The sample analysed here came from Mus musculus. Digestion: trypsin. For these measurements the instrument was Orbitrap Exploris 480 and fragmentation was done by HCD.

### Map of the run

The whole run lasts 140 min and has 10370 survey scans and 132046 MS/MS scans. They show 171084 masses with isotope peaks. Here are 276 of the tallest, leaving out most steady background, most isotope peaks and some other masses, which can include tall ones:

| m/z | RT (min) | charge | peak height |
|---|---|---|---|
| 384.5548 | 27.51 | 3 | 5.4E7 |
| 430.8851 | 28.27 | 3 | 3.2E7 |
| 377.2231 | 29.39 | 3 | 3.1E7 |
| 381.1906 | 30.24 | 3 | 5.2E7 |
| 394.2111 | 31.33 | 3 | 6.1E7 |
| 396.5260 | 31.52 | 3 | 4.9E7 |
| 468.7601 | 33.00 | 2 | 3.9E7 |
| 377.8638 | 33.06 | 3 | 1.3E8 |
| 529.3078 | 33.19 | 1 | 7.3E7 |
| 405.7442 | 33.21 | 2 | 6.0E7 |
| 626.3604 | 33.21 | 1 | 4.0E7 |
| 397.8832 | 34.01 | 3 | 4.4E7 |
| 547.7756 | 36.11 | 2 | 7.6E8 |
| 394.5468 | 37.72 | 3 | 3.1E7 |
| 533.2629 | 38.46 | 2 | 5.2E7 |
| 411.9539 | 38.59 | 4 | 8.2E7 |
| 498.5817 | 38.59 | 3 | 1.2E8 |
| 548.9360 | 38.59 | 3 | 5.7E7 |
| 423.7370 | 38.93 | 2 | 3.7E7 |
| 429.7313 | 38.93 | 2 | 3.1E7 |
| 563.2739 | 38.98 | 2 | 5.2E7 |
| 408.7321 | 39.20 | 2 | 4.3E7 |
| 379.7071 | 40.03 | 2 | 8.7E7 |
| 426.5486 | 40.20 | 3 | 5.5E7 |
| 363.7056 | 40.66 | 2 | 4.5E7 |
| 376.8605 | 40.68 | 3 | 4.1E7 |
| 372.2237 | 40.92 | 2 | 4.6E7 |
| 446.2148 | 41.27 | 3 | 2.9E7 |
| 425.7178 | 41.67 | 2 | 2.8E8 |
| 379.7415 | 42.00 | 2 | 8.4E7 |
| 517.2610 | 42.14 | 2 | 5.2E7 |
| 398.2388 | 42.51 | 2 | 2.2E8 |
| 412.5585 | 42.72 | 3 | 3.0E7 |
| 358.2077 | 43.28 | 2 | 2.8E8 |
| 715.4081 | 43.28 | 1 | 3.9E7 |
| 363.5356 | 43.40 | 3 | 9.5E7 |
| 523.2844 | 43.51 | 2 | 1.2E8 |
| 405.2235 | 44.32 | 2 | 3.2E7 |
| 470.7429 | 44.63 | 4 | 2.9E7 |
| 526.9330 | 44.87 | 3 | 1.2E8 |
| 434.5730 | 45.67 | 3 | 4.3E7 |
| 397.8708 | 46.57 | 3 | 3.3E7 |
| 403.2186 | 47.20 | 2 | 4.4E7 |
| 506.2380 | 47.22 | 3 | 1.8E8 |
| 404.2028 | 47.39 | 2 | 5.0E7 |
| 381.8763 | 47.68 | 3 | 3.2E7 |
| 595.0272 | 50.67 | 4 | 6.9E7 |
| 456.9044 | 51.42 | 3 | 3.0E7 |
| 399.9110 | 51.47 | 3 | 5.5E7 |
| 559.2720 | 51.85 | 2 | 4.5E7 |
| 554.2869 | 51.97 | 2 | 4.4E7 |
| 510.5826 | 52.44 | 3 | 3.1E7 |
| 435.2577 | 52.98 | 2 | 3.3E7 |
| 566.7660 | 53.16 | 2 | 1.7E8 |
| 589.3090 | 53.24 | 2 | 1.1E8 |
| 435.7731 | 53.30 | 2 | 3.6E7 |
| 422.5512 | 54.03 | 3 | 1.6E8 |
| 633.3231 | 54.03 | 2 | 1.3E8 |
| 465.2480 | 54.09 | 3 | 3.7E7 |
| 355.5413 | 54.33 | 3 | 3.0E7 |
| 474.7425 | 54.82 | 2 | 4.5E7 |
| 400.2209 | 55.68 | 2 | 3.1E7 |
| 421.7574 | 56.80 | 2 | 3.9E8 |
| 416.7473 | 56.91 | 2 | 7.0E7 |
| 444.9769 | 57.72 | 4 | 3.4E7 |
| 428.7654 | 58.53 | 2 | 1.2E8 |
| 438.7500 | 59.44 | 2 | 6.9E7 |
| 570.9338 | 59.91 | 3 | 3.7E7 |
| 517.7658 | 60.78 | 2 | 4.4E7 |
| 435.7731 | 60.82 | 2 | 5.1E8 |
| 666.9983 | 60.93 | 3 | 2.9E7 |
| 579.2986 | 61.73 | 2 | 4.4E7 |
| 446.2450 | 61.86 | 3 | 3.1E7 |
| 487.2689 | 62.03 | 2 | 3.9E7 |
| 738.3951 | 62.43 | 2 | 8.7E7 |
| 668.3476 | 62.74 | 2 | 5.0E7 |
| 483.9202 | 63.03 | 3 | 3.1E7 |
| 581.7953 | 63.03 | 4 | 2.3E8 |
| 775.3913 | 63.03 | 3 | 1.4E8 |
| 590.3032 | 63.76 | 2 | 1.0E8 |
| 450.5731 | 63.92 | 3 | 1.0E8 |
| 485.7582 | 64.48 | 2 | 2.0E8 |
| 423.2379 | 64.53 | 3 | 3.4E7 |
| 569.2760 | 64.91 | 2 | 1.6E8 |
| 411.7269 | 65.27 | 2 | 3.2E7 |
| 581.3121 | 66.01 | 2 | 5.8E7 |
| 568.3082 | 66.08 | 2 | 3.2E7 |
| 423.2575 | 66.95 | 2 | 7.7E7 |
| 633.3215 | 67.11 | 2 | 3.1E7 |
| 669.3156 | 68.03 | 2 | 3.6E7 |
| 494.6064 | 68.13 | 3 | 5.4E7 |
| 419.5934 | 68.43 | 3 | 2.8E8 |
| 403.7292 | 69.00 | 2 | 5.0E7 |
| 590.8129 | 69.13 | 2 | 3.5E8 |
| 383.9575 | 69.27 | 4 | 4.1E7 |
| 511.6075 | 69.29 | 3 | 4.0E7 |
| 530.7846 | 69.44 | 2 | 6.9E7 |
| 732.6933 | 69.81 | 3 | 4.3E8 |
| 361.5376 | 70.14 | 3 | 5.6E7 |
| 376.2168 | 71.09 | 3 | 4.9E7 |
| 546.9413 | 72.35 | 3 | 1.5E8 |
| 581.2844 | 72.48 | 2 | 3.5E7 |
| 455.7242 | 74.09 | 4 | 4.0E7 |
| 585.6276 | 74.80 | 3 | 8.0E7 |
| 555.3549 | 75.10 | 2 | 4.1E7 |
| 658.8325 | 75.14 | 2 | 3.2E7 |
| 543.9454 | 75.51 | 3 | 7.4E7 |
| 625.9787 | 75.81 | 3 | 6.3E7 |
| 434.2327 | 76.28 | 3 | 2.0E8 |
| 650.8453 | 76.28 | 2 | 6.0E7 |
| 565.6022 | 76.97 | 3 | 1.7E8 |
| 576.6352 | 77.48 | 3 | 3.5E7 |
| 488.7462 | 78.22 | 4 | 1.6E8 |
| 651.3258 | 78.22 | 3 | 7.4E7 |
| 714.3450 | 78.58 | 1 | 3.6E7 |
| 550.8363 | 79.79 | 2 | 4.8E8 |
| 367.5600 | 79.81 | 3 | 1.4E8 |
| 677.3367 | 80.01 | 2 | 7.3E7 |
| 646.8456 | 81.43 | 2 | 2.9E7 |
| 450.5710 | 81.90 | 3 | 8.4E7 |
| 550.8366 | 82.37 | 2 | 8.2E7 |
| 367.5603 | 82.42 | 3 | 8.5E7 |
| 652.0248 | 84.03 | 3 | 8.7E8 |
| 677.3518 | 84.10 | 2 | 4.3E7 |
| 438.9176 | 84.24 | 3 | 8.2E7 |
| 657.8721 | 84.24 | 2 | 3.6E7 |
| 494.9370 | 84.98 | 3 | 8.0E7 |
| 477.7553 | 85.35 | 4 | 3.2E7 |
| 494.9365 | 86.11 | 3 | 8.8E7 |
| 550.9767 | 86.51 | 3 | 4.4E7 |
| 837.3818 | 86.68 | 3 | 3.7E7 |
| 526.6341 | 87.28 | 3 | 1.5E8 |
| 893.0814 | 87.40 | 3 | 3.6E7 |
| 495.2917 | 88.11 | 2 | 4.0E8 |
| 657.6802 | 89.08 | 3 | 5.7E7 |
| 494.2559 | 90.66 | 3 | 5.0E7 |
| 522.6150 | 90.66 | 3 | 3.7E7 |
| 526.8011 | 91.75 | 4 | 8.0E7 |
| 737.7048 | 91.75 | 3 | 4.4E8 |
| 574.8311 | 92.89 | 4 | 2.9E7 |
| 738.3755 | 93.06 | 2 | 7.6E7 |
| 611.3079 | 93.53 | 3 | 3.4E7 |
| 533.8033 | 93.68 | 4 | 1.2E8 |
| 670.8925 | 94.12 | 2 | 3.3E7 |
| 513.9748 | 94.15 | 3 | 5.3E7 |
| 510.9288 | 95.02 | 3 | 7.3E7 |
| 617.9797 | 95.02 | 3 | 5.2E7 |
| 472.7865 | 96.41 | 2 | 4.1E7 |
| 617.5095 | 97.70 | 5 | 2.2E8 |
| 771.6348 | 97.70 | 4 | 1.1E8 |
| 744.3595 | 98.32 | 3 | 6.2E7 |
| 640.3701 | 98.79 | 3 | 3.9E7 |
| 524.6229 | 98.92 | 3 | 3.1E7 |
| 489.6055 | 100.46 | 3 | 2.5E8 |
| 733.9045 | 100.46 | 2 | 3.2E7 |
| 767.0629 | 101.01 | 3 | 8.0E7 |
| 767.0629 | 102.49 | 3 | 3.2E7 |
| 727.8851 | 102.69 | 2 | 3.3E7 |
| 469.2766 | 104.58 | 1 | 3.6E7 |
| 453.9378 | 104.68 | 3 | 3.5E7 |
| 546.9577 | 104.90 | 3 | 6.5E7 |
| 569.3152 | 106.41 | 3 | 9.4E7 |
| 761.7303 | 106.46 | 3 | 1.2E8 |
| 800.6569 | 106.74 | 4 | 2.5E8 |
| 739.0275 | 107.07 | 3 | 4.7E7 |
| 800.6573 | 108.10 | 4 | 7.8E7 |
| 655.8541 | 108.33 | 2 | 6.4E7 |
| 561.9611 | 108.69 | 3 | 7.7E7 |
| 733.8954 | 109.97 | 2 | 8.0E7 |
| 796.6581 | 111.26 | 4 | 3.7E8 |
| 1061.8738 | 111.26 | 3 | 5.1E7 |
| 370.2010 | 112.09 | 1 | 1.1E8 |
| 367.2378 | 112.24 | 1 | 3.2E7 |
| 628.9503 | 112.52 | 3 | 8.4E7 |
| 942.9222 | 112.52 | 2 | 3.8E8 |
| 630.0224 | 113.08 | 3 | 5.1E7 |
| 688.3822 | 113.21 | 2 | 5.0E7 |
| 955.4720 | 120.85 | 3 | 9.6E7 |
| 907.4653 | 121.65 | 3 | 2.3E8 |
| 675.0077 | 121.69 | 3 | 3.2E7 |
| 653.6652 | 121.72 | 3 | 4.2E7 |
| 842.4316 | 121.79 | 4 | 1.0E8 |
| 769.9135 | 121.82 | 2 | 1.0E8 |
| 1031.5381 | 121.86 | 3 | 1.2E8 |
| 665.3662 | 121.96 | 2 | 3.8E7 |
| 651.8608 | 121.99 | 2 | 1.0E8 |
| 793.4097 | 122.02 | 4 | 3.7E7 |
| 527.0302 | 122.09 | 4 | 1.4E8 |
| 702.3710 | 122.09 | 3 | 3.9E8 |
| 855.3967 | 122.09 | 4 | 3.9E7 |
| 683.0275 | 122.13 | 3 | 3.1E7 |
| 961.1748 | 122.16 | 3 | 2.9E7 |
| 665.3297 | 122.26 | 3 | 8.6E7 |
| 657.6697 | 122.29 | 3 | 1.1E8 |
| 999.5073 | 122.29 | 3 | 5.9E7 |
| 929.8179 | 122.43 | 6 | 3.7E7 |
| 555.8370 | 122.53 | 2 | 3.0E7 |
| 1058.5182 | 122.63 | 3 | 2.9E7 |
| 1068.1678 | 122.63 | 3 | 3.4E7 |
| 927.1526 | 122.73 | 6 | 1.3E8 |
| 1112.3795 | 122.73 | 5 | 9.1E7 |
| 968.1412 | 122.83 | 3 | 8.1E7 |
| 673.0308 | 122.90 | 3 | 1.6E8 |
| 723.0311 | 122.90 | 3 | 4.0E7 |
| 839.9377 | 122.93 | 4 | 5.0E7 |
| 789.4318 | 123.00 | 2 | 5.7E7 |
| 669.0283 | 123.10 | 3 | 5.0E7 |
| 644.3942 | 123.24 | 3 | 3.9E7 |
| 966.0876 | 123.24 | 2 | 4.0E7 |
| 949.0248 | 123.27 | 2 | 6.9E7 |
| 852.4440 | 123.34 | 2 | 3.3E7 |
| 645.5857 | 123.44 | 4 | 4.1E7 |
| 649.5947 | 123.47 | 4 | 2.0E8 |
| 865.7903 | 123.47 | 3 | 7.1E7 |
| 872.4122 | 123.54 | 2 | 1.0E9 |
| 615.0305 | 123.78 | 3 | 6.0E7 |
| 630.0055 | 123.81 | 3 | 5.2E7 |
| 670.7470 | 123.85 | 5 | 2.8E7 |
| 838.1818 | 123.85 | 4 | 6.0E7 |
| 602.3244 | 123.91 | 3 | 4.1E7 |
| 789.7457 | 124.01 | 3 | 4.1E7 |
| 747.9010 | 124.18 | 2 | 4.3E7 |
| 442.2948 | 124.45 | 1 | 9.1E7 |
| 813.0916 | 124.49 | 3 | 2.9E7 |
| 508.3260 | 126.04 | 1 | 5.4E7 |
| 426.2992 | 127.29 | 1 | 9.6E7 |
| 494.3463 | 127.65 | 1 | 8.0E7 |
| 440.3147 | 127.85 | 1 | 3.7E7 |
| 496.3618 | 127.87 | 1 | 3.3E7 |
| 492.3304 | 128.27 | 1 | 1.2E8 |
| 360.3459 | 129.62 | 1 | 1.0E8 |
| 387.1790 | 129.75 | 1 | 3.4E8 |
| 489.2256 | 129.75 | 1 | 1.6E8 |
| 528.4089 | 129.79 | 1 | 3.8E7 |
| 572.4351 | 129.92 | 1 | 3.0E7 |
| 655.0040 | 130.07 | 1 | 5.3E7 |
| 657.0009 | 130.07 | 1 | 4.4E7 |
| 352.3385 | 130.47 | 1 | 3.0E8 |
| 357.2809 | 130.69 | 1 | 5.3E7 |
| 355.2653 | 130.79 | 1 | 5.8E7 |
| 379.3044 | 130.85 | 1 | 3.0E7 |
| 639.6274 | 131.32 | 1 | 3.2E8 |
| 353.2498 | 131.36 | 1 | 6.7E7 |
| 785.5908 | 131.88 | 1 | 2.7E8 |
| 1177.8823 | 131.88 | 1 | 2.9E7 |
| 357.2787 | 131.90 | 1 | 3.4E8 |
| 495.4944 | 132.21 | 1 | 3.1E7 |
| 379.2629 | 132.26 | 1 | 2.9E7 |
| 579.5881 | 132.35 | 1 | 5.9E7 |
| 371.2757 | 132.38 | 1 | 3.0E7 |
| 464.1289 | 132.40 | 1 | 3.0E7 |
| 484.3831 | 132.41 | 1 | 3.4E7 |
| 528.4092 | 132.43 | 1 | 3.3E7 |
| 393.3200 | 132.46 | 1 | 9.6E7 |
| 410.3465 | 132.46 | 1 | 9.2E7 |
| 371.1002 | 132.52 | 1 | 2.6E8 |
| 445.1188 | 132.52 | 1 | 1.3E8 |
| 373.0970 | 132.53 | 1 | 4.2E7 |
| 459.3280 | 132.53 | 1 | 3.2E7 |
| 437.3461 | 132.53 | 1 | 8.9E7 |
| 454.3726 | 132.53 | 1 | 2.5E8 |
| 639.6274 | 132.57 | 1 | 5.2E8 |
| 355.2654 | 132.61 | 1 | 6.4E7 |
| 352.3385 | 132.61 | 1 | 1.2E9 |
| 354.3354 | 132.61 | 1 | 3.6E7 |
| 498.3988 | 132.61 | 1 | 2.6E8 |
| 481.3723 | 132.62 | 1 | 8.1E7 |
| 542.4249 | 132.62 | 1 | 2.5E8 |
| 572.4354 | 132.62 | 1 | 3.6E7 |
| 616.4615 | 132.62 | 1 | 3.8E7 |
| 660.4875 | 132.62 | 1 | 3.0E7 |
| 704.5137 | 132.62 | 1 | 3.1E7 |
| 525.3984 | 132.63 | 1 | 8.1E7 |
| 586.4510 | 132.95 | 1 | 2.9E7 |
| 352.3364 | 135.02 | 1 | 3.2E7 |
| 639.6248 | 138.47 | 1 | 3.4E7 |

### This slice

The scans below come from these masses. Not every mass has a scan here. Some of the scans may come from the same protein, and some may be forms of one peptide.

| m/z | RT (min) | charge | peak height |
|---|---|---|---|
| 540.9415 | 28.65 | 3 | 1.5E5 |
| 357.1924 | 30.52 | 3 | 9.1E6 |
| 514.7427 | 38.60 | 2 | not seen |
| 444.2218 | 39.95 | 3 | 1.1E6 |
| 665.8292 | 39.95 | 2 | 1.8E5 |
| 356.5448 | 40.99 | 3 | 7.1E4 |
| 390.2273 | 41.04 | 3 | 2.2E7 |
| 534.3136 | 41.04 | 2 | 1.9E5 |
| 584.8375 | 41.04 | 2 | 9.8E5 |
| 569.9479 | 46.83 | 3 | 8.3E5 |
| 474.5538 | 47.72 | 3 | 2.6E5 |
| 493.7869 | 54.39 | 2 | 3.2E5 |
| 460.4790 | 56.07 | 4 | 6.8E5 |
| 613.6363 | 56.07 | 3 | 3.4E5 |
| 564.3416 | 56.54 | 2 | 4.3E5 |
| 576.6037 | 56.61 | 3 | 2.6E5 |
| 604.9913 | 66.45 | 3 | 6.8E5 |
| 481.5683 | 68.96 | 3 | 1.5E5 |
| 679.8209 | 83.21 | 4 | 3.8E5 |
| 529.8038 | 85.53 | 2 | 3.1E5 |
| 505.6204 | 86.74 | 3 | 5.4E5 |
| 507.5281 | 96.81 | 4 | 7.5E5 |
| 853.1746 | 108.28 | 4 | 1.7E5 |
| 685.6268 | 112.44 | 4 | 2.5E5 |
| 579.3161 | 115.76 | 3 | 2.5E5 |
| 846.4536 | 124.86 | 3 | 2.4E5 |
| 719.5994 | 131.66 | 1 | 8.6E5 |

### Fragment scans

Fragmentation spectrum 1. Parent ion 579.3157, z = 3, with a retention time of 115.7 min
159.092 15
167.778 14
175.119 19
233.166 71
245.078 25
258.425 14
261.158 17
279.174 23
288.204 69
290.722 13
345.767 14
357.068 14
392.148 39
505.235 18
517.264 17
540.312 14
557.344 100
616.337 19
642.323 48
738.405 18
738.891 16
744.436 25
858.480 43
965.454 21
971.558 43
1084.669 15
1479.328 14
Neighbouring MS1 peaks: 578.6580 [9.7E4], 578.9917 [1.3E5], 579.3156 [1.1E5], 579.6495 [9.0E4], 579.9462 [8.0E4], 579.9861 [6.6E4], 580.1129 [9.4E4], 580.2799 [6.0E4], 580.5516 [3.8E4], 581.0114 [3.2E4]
Potential peptides:
1. FLDEFLLNKVNDLR - 99%
Labelled peaks: 233.166 (a2+), 288.204 (y2+), 971.558 (y8+), 858.480 (y7+), 392.148 (int DEF), 744.436 (y6+), 245.078 (int DE), 616.337 (y5+), 175.119 (y1+), 505.235 (b4+), 738.405 (y12++), 261.158 (b2+), 517.264 (y4+)

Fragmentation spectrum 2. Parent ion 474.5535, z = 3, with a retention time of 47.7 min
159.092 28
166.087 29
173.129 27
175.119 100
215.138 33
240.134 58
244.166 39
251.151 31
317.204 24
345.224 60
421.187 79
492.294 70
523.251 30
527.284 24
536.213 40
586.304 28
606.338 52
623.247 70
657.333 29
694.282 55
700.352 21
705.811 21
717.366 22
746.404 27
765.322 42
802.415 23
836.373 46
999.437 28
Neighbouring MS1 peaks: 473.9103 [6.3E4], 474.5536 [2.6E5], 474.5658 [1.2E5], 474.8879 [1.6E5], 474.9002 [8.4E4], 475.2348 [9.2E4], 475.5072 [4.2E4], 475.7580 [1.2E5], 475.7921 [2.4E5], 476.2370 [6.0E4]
Potential peptides:
1. TALHYAAASDMDR - 99%
Labelled peaks: 175.119 (y1+), 421.187 (y3+), 623.247 (y5+), 694.282 (y6+), 765.322 (y7+), 536.213 (y4+), 251.151 (int LH), 657.333 (b6+), 586.304 (b5+)

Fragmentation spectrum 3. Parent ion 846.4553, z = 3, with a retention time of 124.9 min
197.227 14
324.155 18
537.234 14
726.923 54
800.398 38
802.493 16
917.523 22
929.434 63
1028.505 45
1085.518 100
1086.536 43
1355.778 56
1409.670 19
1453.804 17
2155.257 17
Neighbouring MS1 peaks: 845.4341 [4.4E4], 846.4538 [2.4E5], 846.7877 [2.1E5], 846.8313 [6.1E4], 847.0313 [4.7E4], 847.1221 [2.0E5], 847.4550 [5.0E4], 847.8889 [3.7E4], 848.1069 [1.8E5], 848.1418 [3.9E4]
Potential peptides:
1. ATGRDEGLEVGPPEVLDTLSQLLK - 90%
Labelled peaks: 1085.518 (b11+), 929.434 (b9+), 1355.778 (y12+), 726.923 (y13++), 1028.505 (b10+), 800.398 (b8+), 917.523 (y8+), 324.155 (int PPE), 802.493 (y7+)

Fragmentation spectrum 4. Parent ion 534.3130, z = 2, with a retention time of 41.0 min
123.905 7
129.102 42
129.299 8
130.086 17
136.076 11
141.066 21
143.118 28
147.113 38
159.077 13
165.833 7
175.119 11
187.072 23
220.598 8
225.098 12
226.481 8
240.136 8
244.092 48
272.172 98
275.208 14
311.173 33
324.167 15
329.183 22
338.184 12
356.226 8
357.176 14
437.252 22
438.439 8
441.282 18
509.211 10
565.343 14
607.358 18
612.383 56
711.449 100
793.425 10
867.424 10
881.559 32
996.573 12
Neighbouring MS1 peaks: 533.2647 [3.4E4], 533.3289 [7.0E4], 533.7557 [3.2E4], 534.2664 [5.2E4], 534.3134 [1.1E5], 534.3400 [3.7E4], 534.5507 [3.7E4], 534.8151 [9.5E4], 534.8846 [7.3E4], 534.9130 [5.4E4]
Potential peptides:
1. ADGIVSHLKK - 99%
Labelled peaks: 711.449 (y6+), 612.383 (y5+), 244.092 (b3+), 129.102 (y1-H2O+), 147.113 (y1+), 881.559 (y8+), 187.072 (b2+), 437.252 (int IVSH), 329.183 (a4+), 441.282 (y8++), 130.086 (y1-NH3+), 324.167 (int VSH), 275.208 (y2+), 357.176 (b4+), 159.077 (a2+), 996.573 (y9+), 338.184 (int SHL), 225.098 (int SH), 793.425 (b8+), 356.226 (y6++)

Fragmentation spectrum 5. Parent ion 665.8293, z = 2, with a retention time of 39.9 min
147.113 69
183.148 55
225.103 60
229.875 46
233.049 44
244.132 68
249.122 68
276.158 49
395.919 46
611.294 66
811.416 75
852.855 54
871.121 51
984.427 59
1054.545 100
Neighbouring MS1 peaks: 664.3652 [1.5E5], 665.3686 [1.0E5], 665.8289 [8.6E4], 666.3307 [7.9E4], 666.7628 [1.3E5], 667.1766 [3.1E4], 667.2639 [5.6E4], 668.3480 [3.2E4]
Potential peptides:
1. FEDKTVAYTEK - 99%
Labelled peaks: 1054.545 (y9+), 811.416 (y7+), 147.113 (y1+), 244.132 (int DK), 249.122 (a2+), 611.294 (y5+), 276.158 (y2+)

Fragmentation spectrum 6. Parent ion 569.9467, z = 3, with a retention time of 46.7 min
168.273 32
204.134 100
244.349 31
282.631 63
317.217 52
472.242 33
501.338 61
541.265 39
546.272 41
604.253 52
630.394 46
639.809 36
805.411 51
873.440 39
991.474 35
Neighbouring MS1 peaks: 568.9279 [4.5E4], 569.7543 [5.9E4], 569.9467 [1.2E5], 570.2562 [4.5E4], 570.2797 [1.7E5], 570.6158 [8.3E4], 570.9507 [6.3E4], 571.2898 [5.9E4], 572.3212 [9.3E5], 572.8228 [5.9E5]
Potential peptides:
1. APSNHQEADQEALLGK - 90%
Labelled peaks: 204.134 (y2+), 501.338 (y5+), 604.253 (b11++), 317.217 (y3+), 546.272 (y15+++)

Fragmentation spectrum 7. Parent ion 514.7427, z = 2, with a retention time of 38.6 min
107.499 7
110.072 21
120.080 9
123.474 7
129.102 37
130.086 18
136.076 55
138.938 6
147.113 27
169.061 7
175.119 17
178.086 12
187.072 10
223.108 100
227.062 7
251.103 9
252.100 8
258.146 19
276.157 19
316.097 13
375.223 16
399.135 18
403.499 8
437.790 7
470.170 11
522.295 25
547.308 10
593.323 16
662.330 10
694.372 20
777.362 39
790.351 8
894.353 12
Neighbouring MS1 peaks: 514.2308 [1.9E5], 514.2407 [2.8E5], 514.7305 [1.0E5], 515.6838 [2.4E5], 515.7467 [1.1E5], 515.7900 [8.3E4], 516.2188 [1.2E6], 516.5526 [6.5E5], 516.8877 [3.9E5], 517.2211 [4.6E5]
Potential peptides: not identified

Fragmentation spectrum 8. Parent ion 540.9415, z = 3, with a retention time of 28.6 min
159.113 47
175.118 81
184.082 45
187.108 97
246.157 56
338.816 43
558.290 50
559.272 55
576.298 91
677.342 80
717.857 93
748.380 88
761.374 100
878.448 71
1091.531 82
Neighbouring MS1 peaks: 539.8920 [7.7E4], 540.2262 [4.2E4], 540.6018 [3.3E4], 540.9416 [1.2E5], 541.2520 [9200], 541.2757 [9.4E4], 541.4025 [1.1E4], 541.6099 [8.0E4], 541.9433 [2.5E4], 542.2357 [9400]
Potential peptides:
1. VSTGGKDVEATETQAK - 90%
Labelled peaks: 761.374 (y15++), 187.108 (b2+), 717.857 (y14++), 576.298 (y5+), 748.380 (y7+), 1091.531 (y10+), 677.342 (y6+), 559.272 (y5-NH3+), 558.290 (y5-H2O+), 159.113 (a2+)

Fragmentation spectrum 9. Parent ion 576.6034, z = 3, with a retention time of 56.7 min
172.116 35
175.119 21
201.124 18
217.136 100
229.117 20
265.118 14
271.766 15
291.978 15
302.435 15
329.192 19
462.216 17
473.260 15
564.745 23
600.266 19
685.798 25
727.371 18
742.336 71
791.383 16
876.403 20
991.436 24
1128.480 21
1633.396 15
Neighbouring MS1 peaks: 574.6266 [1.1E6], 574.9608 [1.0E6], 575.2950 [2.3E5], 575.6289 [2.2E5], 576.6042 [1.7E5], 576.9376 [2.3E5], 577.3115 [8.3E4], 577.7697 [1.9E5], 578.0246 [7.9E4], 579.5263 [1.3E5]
Potential peptides:
1. MILGNAHDNSEELER - 99%
Labelled peaks: 217.136 (a2+), 742.336 (y13++), 685.798 (y12++), 991.436 (y8+), 564.745 (y9++), 175.119 (y1+), 1128.480 (y9+), 876.403 (y7+), 600.266 (y10++)

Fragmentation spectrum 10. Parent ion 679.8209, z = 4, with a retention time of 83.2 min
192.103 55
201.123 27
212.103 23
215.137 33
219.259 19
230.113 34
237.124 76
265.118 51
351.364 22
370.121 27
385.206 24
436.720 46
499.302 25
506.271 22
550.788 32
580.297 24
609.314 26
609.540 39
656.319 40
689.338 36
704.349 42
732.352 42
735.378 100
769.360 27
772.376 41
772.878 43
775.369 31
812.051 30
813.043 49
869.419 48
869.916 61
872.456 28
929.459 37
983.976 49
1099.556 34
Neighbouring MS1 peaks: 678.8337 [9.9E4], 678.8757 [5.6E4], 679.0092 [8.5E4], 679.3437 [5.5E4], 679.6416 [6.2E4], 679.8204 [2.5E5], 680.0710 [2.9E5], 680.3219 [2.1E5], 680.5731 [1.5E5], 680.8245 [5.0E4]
Potential peptides:
1. YTQEEVTQGHSLEDGLGHSSLWSR - 90%
Labelled peaks: 735.378 (y6+), 237.124 (a2+), 869.916 (y16++ isotope), 265.118 (b2+), 983.976 (y18++), 869.419 (y16++), 436.720 (y7++), 772.878 (y14++ isotope), 732.352 (y20+++), 772.376 (y14++), 656.319 (y18+++), 929.459 (y8+), 689.338 (y19+++), 1099.556 (y10+), 230.113 (int TQ), 775.369 (y21+++), 201.123 (int VT), 212.103 (int TQ-H2O)

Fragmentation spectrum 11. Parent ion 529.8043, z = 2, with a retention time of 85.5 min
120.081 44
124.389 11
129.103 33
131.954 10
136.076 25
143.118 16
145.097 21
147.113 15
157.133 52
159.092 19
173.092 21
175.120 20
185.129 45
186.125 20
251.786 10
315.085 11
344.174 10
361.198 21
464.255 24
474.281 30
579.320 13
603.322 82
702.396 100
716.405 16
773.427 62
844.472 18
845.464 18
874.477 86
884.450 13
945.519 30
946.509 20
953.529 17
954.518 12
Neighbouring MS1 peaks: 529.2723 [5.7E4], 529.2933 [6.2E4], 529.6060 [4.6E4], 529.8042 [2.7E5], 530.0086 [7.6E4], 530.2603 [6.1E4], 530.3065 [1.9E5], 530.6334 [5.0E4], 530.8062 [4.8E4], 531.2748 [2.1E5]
Potential peptides:
1. LATAVEIWR - 99%
Labelled peaks: 702.396 (y5+), 874.477 (y7+), 603.322 (y4+), 773.427 (y6+), 157.133 (a2+), 185.129 (b2+), 945.519 (y8+), 474.281 (y3+), 464.255 (y8-H2O++), 145.097 (int AT-CO), 361.198 (y2+), 173.092 (int AT), 175.120 (y1+), 159.092 (imm. W), 344.174 (y2-NH3+)

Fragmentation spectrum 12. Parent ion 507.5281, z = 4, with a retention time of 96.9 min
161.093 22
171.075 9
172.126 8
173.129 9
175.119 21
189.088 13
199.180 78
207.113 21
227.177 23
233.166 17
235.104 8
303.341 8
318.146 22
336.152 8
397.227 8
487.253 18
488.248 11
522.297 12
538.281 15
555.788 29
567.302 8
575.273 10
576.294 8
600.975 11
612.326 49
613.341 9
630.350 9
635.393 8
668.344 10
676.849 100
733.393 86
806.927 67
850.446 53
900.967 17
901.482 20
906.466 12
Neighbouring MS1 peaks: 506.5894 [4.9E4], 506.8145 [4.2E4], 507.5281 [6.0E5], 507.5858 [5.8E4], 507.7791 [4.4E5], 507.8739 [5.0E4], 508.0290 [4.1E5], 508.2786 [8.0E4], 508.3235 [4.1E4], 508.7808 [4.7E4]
Potential peptides:
1. LITSFLELHRLESPSER - 99%
Labelled peaks: 676.849 (y11++), 733.393 (y12++), 199.180 (a2+), 806.927 (y13++), 850.446 (y14++), 612.326 (y10++), 555.788 (y9++), 227.177 (b2+), 161.093 (int TS-CO), 175.119 (y1+), 487.253 (y8++), 900.967 (y15++), 538.281 (y13+++), 189.088 (int TS), 488.248 (y4+), 600.975 (y15+++), 668.344 (y11-NH3++), 575.273 (y5+), 171.075 (int TS-H2O), 567.302 (y14+++)

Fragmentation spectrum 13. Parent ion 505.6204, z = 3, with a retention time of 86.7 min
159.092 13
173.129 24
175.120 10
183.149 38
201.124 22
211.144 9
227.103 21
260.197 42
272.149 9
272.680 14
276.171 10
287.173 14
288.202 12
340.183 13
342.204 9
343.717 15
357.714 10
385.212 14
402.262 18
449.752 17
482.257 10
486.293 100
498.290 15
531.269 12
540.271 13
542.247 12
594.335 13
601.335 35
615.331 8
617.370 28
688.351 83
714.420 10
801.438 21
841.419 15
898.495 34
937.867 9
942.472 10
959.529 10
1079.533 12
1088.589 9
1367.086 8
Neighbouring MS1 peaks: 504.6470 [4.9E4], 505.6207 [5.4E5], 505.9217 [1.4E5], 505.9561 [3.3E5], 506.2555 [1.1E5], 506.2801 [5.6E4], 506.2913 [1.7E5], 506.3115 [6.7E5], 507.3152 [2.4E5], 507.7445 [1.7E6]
Potential peptides:
1. FKEVIPISDPELK - 99%
Labelled peaks: 486.293 (y4+), 688.351 (y6+), 260.197 (y2+), 183.149 (int IP-CO), 898.495 (y8+), 617.370 (b5+), 173.129 (int IS-CO), 201.124 (int IS), 801.438 (y7+), 227.103 (int PE), 449.752 (y8++), 357.714 (b6++), 714.420 (b6+), 276.171 (b2+), 342.204 (int EVI), 211.144 (int IP)

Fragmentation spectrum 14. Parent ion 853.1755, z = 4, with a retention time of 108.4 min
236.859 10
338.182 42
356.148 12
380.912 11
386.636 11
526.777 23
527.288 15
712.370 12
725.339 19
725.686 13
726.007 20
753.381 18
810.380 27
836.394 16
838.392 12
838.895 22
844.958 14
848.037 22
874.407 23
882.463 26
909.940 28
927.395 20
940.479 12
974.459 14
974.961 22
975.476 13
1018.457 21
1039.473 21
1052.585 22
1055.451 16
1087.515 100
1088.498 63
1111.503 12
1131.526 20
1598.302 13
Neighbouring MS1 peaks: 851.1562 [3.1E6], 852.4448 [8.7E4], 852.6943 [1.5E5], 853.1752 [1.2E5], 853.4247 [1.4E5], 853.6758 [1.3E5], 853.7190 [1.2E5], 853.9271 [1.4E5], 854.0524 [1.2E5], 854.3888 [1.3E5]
Potential peptides:
1. TPVVQDLELGALPEEAAGGDEDREKEILMER - 60%
2. something unlisted - 40%
Labelled peaks: 1087.515 (y19++), 909.940 (y16++), 810.380 (y13++), 882.463 (b8+), 874.407 (y15++), 838.895 (y14++), 974.961 (y17++ isotope), 725.339 (y19+++), 974.459 (y17++), 356.148 (int PEE)

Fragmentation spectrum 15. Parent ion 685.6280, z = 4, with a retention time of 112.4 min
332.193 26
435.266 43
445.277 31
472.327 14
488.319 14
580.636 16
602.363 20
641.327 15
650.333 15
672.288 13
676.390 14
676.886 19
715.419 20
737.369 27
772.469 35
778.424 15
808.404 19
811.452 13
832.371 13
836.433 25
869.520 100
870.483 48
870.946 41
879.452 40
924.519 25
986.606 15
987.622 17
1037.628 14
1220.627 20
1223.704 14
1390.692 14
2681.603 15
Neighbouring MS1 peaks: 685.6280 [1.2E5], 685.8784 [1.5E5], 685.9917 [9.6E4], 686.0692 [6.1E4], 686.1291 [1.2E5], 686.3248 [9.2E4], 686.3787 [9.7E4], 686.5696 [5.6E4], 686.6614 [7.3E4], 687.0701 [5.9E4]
Potential peptides:
1. HLDRVDAVLVTHAGADSLPGLNSLLR - 90%
Labelled peaks: 869.520 (y8+), 435.266 (y8++), 870.946 (b17-NH3++), 879.452 (b17++), 772.469 (y7+), 602.363 (y5+), 778.424 (b15++), 488.319 (y4+)

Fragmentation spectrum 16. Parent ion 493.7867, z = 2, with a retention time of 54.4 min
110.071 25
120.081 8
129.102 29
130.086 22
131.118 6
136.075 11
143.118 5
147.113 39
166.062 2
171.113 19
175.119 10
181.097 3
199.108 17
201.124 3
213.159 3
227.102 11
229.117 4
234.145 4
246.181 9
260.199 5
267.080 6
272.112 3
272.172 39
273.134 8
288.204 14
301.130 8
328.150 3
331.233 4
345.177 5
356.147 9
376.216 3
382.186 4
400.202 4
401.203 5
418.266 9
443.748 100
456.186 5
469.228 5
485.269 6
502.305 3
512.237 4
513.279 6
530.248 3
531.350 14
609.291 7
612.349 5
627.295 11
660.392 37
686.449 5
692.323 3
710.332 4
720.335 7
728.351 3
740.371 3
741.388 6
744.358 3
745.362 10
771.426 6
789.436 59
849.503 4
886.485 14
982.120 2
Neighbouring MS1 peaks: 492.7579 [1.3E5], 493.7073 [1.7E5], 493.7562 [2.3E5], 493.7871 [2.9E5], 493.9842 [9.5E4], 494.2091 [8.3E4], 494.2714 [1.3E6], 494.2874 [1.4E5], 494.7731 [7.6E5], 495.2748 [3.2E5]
Potential peptides:
1. HYVLVEVK - 99%
Labelled peaks: 147.113 (y1+), 129.102 (y1-H2O+), 110.071 (imm. H), 130.086 (y1-NH3+), 136.075 (imm. Y), 246.181 (y2+), 273.134 (a2+), 301.130 (b2+), 513.279 (b4+), 485.269 (p-NH3++), 741.388 (b6+), 686.449 (y6+), 612.349 (b5+), 849.503 (y7+), 382.186 (b3-H2O+), 400.202 (b3+)

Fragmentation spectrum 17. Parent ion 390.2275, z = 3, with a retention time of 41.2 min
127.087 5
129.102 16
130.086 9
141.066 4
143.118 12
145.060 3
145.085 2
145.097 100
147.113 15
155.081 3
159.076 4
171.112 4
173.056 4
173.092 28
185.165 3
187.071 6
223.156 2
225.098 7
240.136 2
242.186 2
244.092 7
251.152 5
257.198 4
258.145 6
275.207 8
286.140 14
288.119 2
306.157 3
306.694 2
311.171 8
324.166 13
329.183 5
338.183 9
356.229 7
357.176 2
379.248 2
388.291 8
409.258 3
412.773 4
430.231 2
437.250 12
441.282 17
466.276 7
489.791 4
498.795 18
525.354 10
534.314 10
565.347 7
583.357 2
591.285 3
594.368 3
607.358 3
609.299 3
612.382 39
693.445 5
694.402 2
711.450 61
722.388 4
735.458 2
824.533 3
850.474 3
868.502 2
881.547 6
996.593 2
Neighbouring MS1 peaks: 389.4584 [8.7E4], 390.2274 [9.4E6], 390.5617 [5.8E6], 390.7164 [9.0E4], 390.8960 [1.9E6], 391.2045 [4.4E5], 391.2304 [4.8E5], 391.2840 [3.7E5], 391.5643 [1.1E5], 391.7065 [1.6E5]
Relative to scan 4, this peptide measures about 101.05 Da heavier. The two peak together, so the shorter may have broken off the longer in the ion source. Recurring here: that scan's y1+, y2+, y5+, y6+, y6++ and y8++. Shifted by that mass: scan 4's b2+ to 288.119 (b3+ here).
Potential peptides:
1. TADGIVSHLKK - 99%
Labelled peaks: 145.097 (a2+), 711.450 (y6+), 612.382 (y5+), 173.092 (b2+), 498.795 (y9++), 441.282 (y8++), 129.102 (y1-H2O+), 147.113 (y1+), 286.140 (int DGI), 324.166 (int VSH), 143.118 (int GI-CO), 437.250 (int IVSH), 525.354 (y4+), 534.314 (y10++), 338.183 (int SHL), 130.086 (y1-NH3+), 275.207 (y2+), 388.291 (y3+), 466.276 (int SHLK), 225.098 (int SH), 356.229 (y6++), 244.092 (int ADG), 187.071 (int AD), 251.152 (int HL), 693.445 (y6-H2O+), 171.112 (int GI), 489.791 (y9-H2O++), 173.056 (int DG), 412.773 (y7++), 159.076 (int AD-CO), 257.198 (y2-H2O+), 594.368 (y5-H2O+), 824.533 (y7+), 145.060 (int DG-CO), 155.081 (b2-H2O+), 306.157 (int VSH-H2O), 242.186 (int LK), 288.119 (b3+), 306.694 (y5++), 357.176 (int ADGI), 223.156 (int HL-CO)

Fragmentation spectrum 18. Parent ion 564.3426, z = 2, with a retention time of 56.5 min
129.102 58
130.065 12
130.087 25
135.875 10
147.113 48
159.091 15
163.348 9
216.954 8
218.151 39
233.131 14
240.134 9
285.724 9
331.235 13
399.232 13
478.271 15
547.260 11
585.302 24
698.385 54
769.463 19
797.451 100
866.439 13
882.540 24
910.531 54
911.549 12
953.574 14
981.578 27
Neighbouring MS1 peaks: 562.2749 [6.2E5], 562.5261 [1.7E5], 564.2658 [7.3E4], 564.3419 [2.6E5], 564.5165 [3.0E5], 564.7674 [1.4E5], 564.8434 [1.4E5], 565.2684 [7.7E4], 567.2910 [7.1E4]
Potential peptides:
1. RVEEALVLAK - 99%
Labelled peaks: 797.451 (b7+), 129.102 (y1-H2O+), 910.531 (b8+), 698.385 (b6+), 147.113 (y1+), 218.151 (y2+), 981.578 (b9+), 130.087 (y1-NH3+), 882.540 (a8+), 585.302 (b5+), 769.463 (a7+), 953.574 (y9-H2O+), 399.232 (b7++), 331.235 (y3+)

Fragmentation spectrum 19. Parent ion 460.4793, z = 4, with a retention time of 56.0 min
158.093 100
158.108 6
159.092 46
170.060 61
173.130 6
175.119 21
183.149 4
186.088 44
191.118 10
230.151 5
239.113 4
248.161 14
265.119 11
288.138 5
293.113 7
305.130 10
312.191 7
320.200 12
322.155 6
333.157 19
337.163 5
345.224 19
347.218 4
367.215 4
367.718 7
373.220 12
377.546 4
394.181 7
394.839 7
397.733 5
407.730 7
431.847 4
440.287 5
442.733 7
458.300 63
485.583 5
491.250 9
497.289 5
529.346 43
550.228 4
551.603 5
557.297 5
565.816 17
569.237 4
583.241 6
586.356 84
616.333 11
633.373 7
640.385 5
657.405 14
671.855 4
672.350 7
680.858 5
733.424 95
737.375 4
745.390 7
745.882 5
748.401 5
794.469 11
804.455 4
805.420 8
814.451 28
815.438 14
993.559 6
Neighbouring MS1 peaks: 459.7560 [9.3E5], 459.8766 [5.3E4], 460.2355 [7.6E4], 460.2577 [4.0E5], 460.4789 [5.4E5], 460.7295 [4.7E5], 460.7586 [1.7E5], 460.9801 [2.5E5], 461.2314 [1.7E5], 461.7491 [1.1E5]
Potential peptides:
1. WYEETHAQHQALGIR - 99%
Labelled peaks: 158.093 (y1-NH3+), 458.300 (y4+), 159.092 (imm. W), 529.346 (y5+), 175.119 (y1+), 345.224 (y3+), 565.816 (y10++), 657.405 (y6+), 265.119 (int YE-CO), 616.333 (y11++), 794.469 (y7+), 293.113 (int YE), 394.181 (int QHQ), 672.350 (y12-NH3++), 394.839 (b9+++), 745.390 (y13++), 583.241 (b9-NH3++), 322.155 (a2+), 993.559 (y9+), 640.385 (y6-NH3+), 680.858 (y12++), 497.289 (y9++), 551.603 (y14+++), 337.163 (int HAQ), 557.297 (y10-NH3++), 397.733 (y7++), 377.546 (y10+++), 671.855 (y12-H2O++), 239.113 (int TH)

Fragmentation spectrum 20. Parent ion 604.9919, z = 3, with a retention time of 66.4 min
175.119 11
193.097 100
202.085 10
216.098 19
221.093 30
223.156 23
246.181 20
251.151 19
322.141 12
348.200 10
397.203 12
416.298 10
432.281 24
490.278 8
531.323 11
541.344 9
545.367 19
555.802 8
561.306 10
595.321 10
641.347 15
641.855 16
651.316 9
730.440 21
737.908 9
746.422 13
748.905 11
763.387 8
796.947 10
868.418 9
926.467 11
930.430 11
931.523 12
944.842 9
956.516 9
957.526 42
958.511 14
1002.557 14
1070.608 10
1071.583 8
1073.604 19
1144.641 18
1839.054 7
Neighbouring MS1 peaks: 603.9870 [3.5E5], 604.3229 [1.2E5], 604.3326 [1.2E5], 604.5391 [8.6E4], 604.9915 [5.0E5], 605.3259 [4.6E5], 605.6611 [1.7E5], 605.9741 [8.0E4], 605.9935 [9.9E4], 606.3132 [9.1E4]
Potential peptides:
1. GYTPLHAAASNGQISVVK - 99%
Labelled peaks: 193.097 (a2+), 221.093 (b2+), 432.281 (y4+), 223.156 (int LH-CO), 730.440 (y7+), 246.181 (y2+), 251.151 (int LH), 1073.604 (y11+), 545.367 (y5+), 1144.641 (y12+), 641.347 (y13++), 1002.557 (y10+), 746.422 (y15++), 931.523 (y9+), 322.141 (b3+), 397.203 (b8-H2O++), 202.085 (int SN), 796.947 (y16++), 651.316 (b6-H2O+), 737.908 (y15-NH3++), 490.278 (int PLHAA)

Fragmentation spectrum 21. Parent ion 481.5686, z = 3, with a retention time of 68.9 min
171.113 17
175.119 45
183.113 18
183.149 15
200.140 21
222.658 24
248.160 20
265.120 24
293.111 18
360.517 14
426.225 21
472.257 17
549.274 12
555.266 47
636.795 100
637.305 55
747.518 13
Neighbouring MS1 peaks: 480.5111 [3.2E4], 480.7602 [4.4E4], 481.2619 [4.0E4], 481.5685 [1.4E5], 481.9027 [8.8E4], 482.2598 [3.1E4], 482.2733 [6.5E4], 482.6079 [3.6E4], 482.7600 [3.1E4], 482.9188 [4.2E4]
Potential peptides:
1. GIYEEYEDIRR - 99%
Labelled peaks: 636.795 (y9++), 555.266 (y8++), 175.119 (y1+), 222.658 (y3++), 265.120 (int YE-CO), 426.225 (y6++), 293.111 (int YE), 171.113 (b2+)

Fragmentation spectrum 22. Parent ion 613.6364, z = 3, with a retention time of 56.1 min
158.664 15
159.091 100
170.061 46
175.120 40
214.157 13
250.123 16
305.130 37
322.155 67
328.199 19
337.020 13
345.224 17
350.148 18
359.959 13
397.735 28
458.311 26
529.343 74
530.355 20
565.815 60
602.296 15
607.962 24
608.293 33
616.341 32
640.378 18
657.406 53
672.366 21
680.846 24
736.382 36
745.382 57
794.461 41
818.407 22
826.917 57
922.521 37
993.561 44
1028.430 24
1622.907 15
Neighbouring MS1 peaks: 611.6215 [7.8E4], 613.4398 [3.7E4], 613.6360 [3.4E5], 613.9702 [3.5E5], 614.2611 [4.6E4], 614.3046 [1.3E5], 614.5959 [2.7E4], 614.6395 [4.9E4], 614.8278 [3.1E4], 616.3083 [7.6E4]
The same neutral mass as scan 19, in a different charge state and at about the same time. Recurring here: that scan's y6+, y7+, y7++, y9+, y10++, y11++, y12++ and y13++.
Potential peptides:
1. WYEETHAQHQALGIR - 99%
Labelled peaks: 159.091 (imm. W), 529.343 (y5+), 322.155 (a2+), 565.815 (y10++), 826.917 (y14++), 745.382 (y13++), 657.406 (y6+), 993.561 (y9+), 794.461 (y7+), 175.120 (y1+), 922.521 (y8+), 736.382 (y13-H2O++), 608.293 (p-NH3+++ isotope), 616.341 (y11++), 397.735 (y7++), 458.311 (y4+), 1028.430 (b8-NH3+), 680.846 (y12++), 607.962 (p-NH3+++), 818.407 (y14-NH3++), 328.199 (y3-NH3+), 350.148 (b2+), 640.378 (y6-NH3+), 345.224 (y3+)

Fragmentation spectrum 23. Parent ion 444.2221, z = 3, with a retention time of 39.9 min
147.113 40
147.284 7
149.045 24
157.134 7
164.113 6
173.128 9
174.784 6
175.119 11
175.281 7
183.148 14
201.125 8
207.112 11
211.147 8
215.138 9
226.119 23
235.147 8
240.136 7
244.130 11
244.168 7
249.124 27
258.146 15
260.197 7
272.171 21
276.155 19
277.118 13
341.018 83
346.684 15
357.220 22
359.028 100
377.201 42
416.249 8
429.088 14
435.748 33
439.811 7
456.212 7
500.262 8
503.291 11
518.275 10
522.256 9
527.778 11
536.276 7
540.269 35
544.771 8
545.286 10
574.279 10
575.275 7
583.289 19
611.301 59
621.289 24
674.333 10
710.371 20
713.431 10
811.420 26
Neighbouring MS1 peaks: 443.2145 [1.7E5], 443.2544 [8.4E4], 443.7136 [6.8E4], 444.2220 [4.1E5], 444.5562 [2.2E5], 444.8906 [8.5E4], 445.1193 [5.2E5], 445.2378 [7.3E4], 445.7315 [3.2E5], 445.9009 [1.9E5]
The same neutral mass as scan 5, in a different charge state and at about the same time. Shared peaks include that scan's y1+, y2+, y5+ and y7+.
Potential peptides:
1. FEDKTVAYTEK - 99%
Labelled peaks: 611.301 (y5+), 377.201 (y3+), 147.113 (y1+), 540.269 (y4+), 249.124 (a2+), 811.420 (y7+), 621.289 (b5+), 710.371 (y6+), 276.155 (y2+), 583.289 (y10-H2O++), 346.684 (y6-H2O++), 258.146 (y2-H2O+), 277.118 (b2+), 527.778 (y9++), 522.256 (y4-H2O+)

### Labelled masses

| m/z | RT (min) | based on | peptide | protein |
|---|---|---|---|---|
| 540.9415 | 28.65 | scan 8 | VSTGGKDVEATETQAK | Tgfbrap1 |
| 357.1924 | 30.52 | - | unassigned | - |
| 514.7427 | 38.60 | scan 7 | unassigned | - |
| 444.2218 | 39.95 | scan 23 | FEDKTVAYTEK | Pdia3 |
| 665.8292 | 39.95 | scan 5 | FEDKTVAYTEK | Pdia3 |
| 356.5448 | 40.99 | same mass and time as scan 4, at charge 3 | ADGIVSHLKK | Pdia3 |
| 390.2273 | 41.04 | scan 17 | TADGIVSHLKK | Pdia3 |
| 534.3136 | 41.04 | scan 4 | ADGIVSHLKK | Pdia3 |
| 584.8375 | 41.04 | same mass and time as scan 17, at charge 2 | TADGIVSHLKK | Pdia3 |
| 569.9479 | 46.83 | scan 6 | APSNHQEADQEALLGK | Slc29a3 |
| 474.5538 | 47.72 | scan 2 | TALHYAAASDMDR | Ankrd44 |
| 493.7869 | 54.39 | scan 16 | HYVLVEVK | Myo9b |
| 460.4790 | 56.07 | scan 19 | WYEETHAQHQALGIR | Map1s |
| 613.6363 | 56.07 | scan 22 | WYEETHAQHQALGIR | Map1s |
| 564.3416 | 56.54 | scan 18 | RVEEALVLAK | Tgfbrap1 |
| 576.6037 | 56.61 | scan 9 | MILGNAHDNSEELER | Ankrd44 |
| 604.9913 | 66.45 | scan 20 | GYTPLHAAASNGQISVVK | Ankrd44 |
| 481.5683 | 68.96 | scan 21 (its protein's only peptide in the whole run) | GIYEEYEDIRR | Ptpn9 (rests on one peptide) |
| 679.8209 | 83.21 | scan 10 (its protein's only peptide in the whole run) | YTQEEVTQGHSLEDGLGHSSLWSR | Slc28a2 (rests on one peptide) |
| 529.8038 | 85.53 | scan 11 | LATAVEIWR | Myo9b |
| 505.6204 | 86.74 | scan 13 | FKEVIPISDPELK | Ppp4r3a |
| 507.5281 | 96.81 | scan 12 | LITSFLELHRLESPSER | Cybc1 |
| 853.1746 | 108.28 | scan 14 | TPVVQDLELGALPEEAAGGDEDREKEILMER (uncertain) | a variant or close relative of Myo9b, if the peptide is right |
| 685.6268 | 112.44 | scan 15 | HLDRVDAVLVTHAGADSLPGLNSLLR | Map1s |
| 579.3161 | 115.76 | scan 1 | FLDEFLLNKVNDLR | Myo9b |
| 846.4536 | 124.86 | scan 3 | ATGRDEGLEVGPPEVLDTLSQLLK | Myo9b |
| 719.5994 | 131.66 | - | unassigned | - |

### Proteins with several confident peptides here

- Scans 1, 3, 11 and 16: 4 peptides of Unconventional myosin-IXb (Myo9b, Q9QY06). These scans cover residues 62-69, 420-443, 1282-1290 and 1472-1485 of its 2114 residues. Scan 14 may belong here too.
- Scans 2, 9 and 20: 3 peptides of Serine/threonine-protein phosphatase 6 regulatory ankyrin repeat subunit B (Ankrd44, B2RXR6). These scans cover residues 206-223, 473-485 and 488-502 of its 993 residues.
- Scans 4, 5, 17 and 23: 3 peptides of Protein disulfide-isomerase A3 (Pdia3, P27773). These scans cover residues 120-130 and 215-225 of its 505 residues.
- Scans 8 and 18: 2 peptides of Transforming growth factor-beta receptor-associated protein 1 (Tgfbrap1, Q3UR70). These scans cover residues 325-334 and 625-640 of its 860 residues.
- Scans 15, 19 and 22: 2 peptides of Microtubule-associated protein 1S (Map1s, Q8C052). These scans cover residues 274-299 and 937-951 of its 973 residues.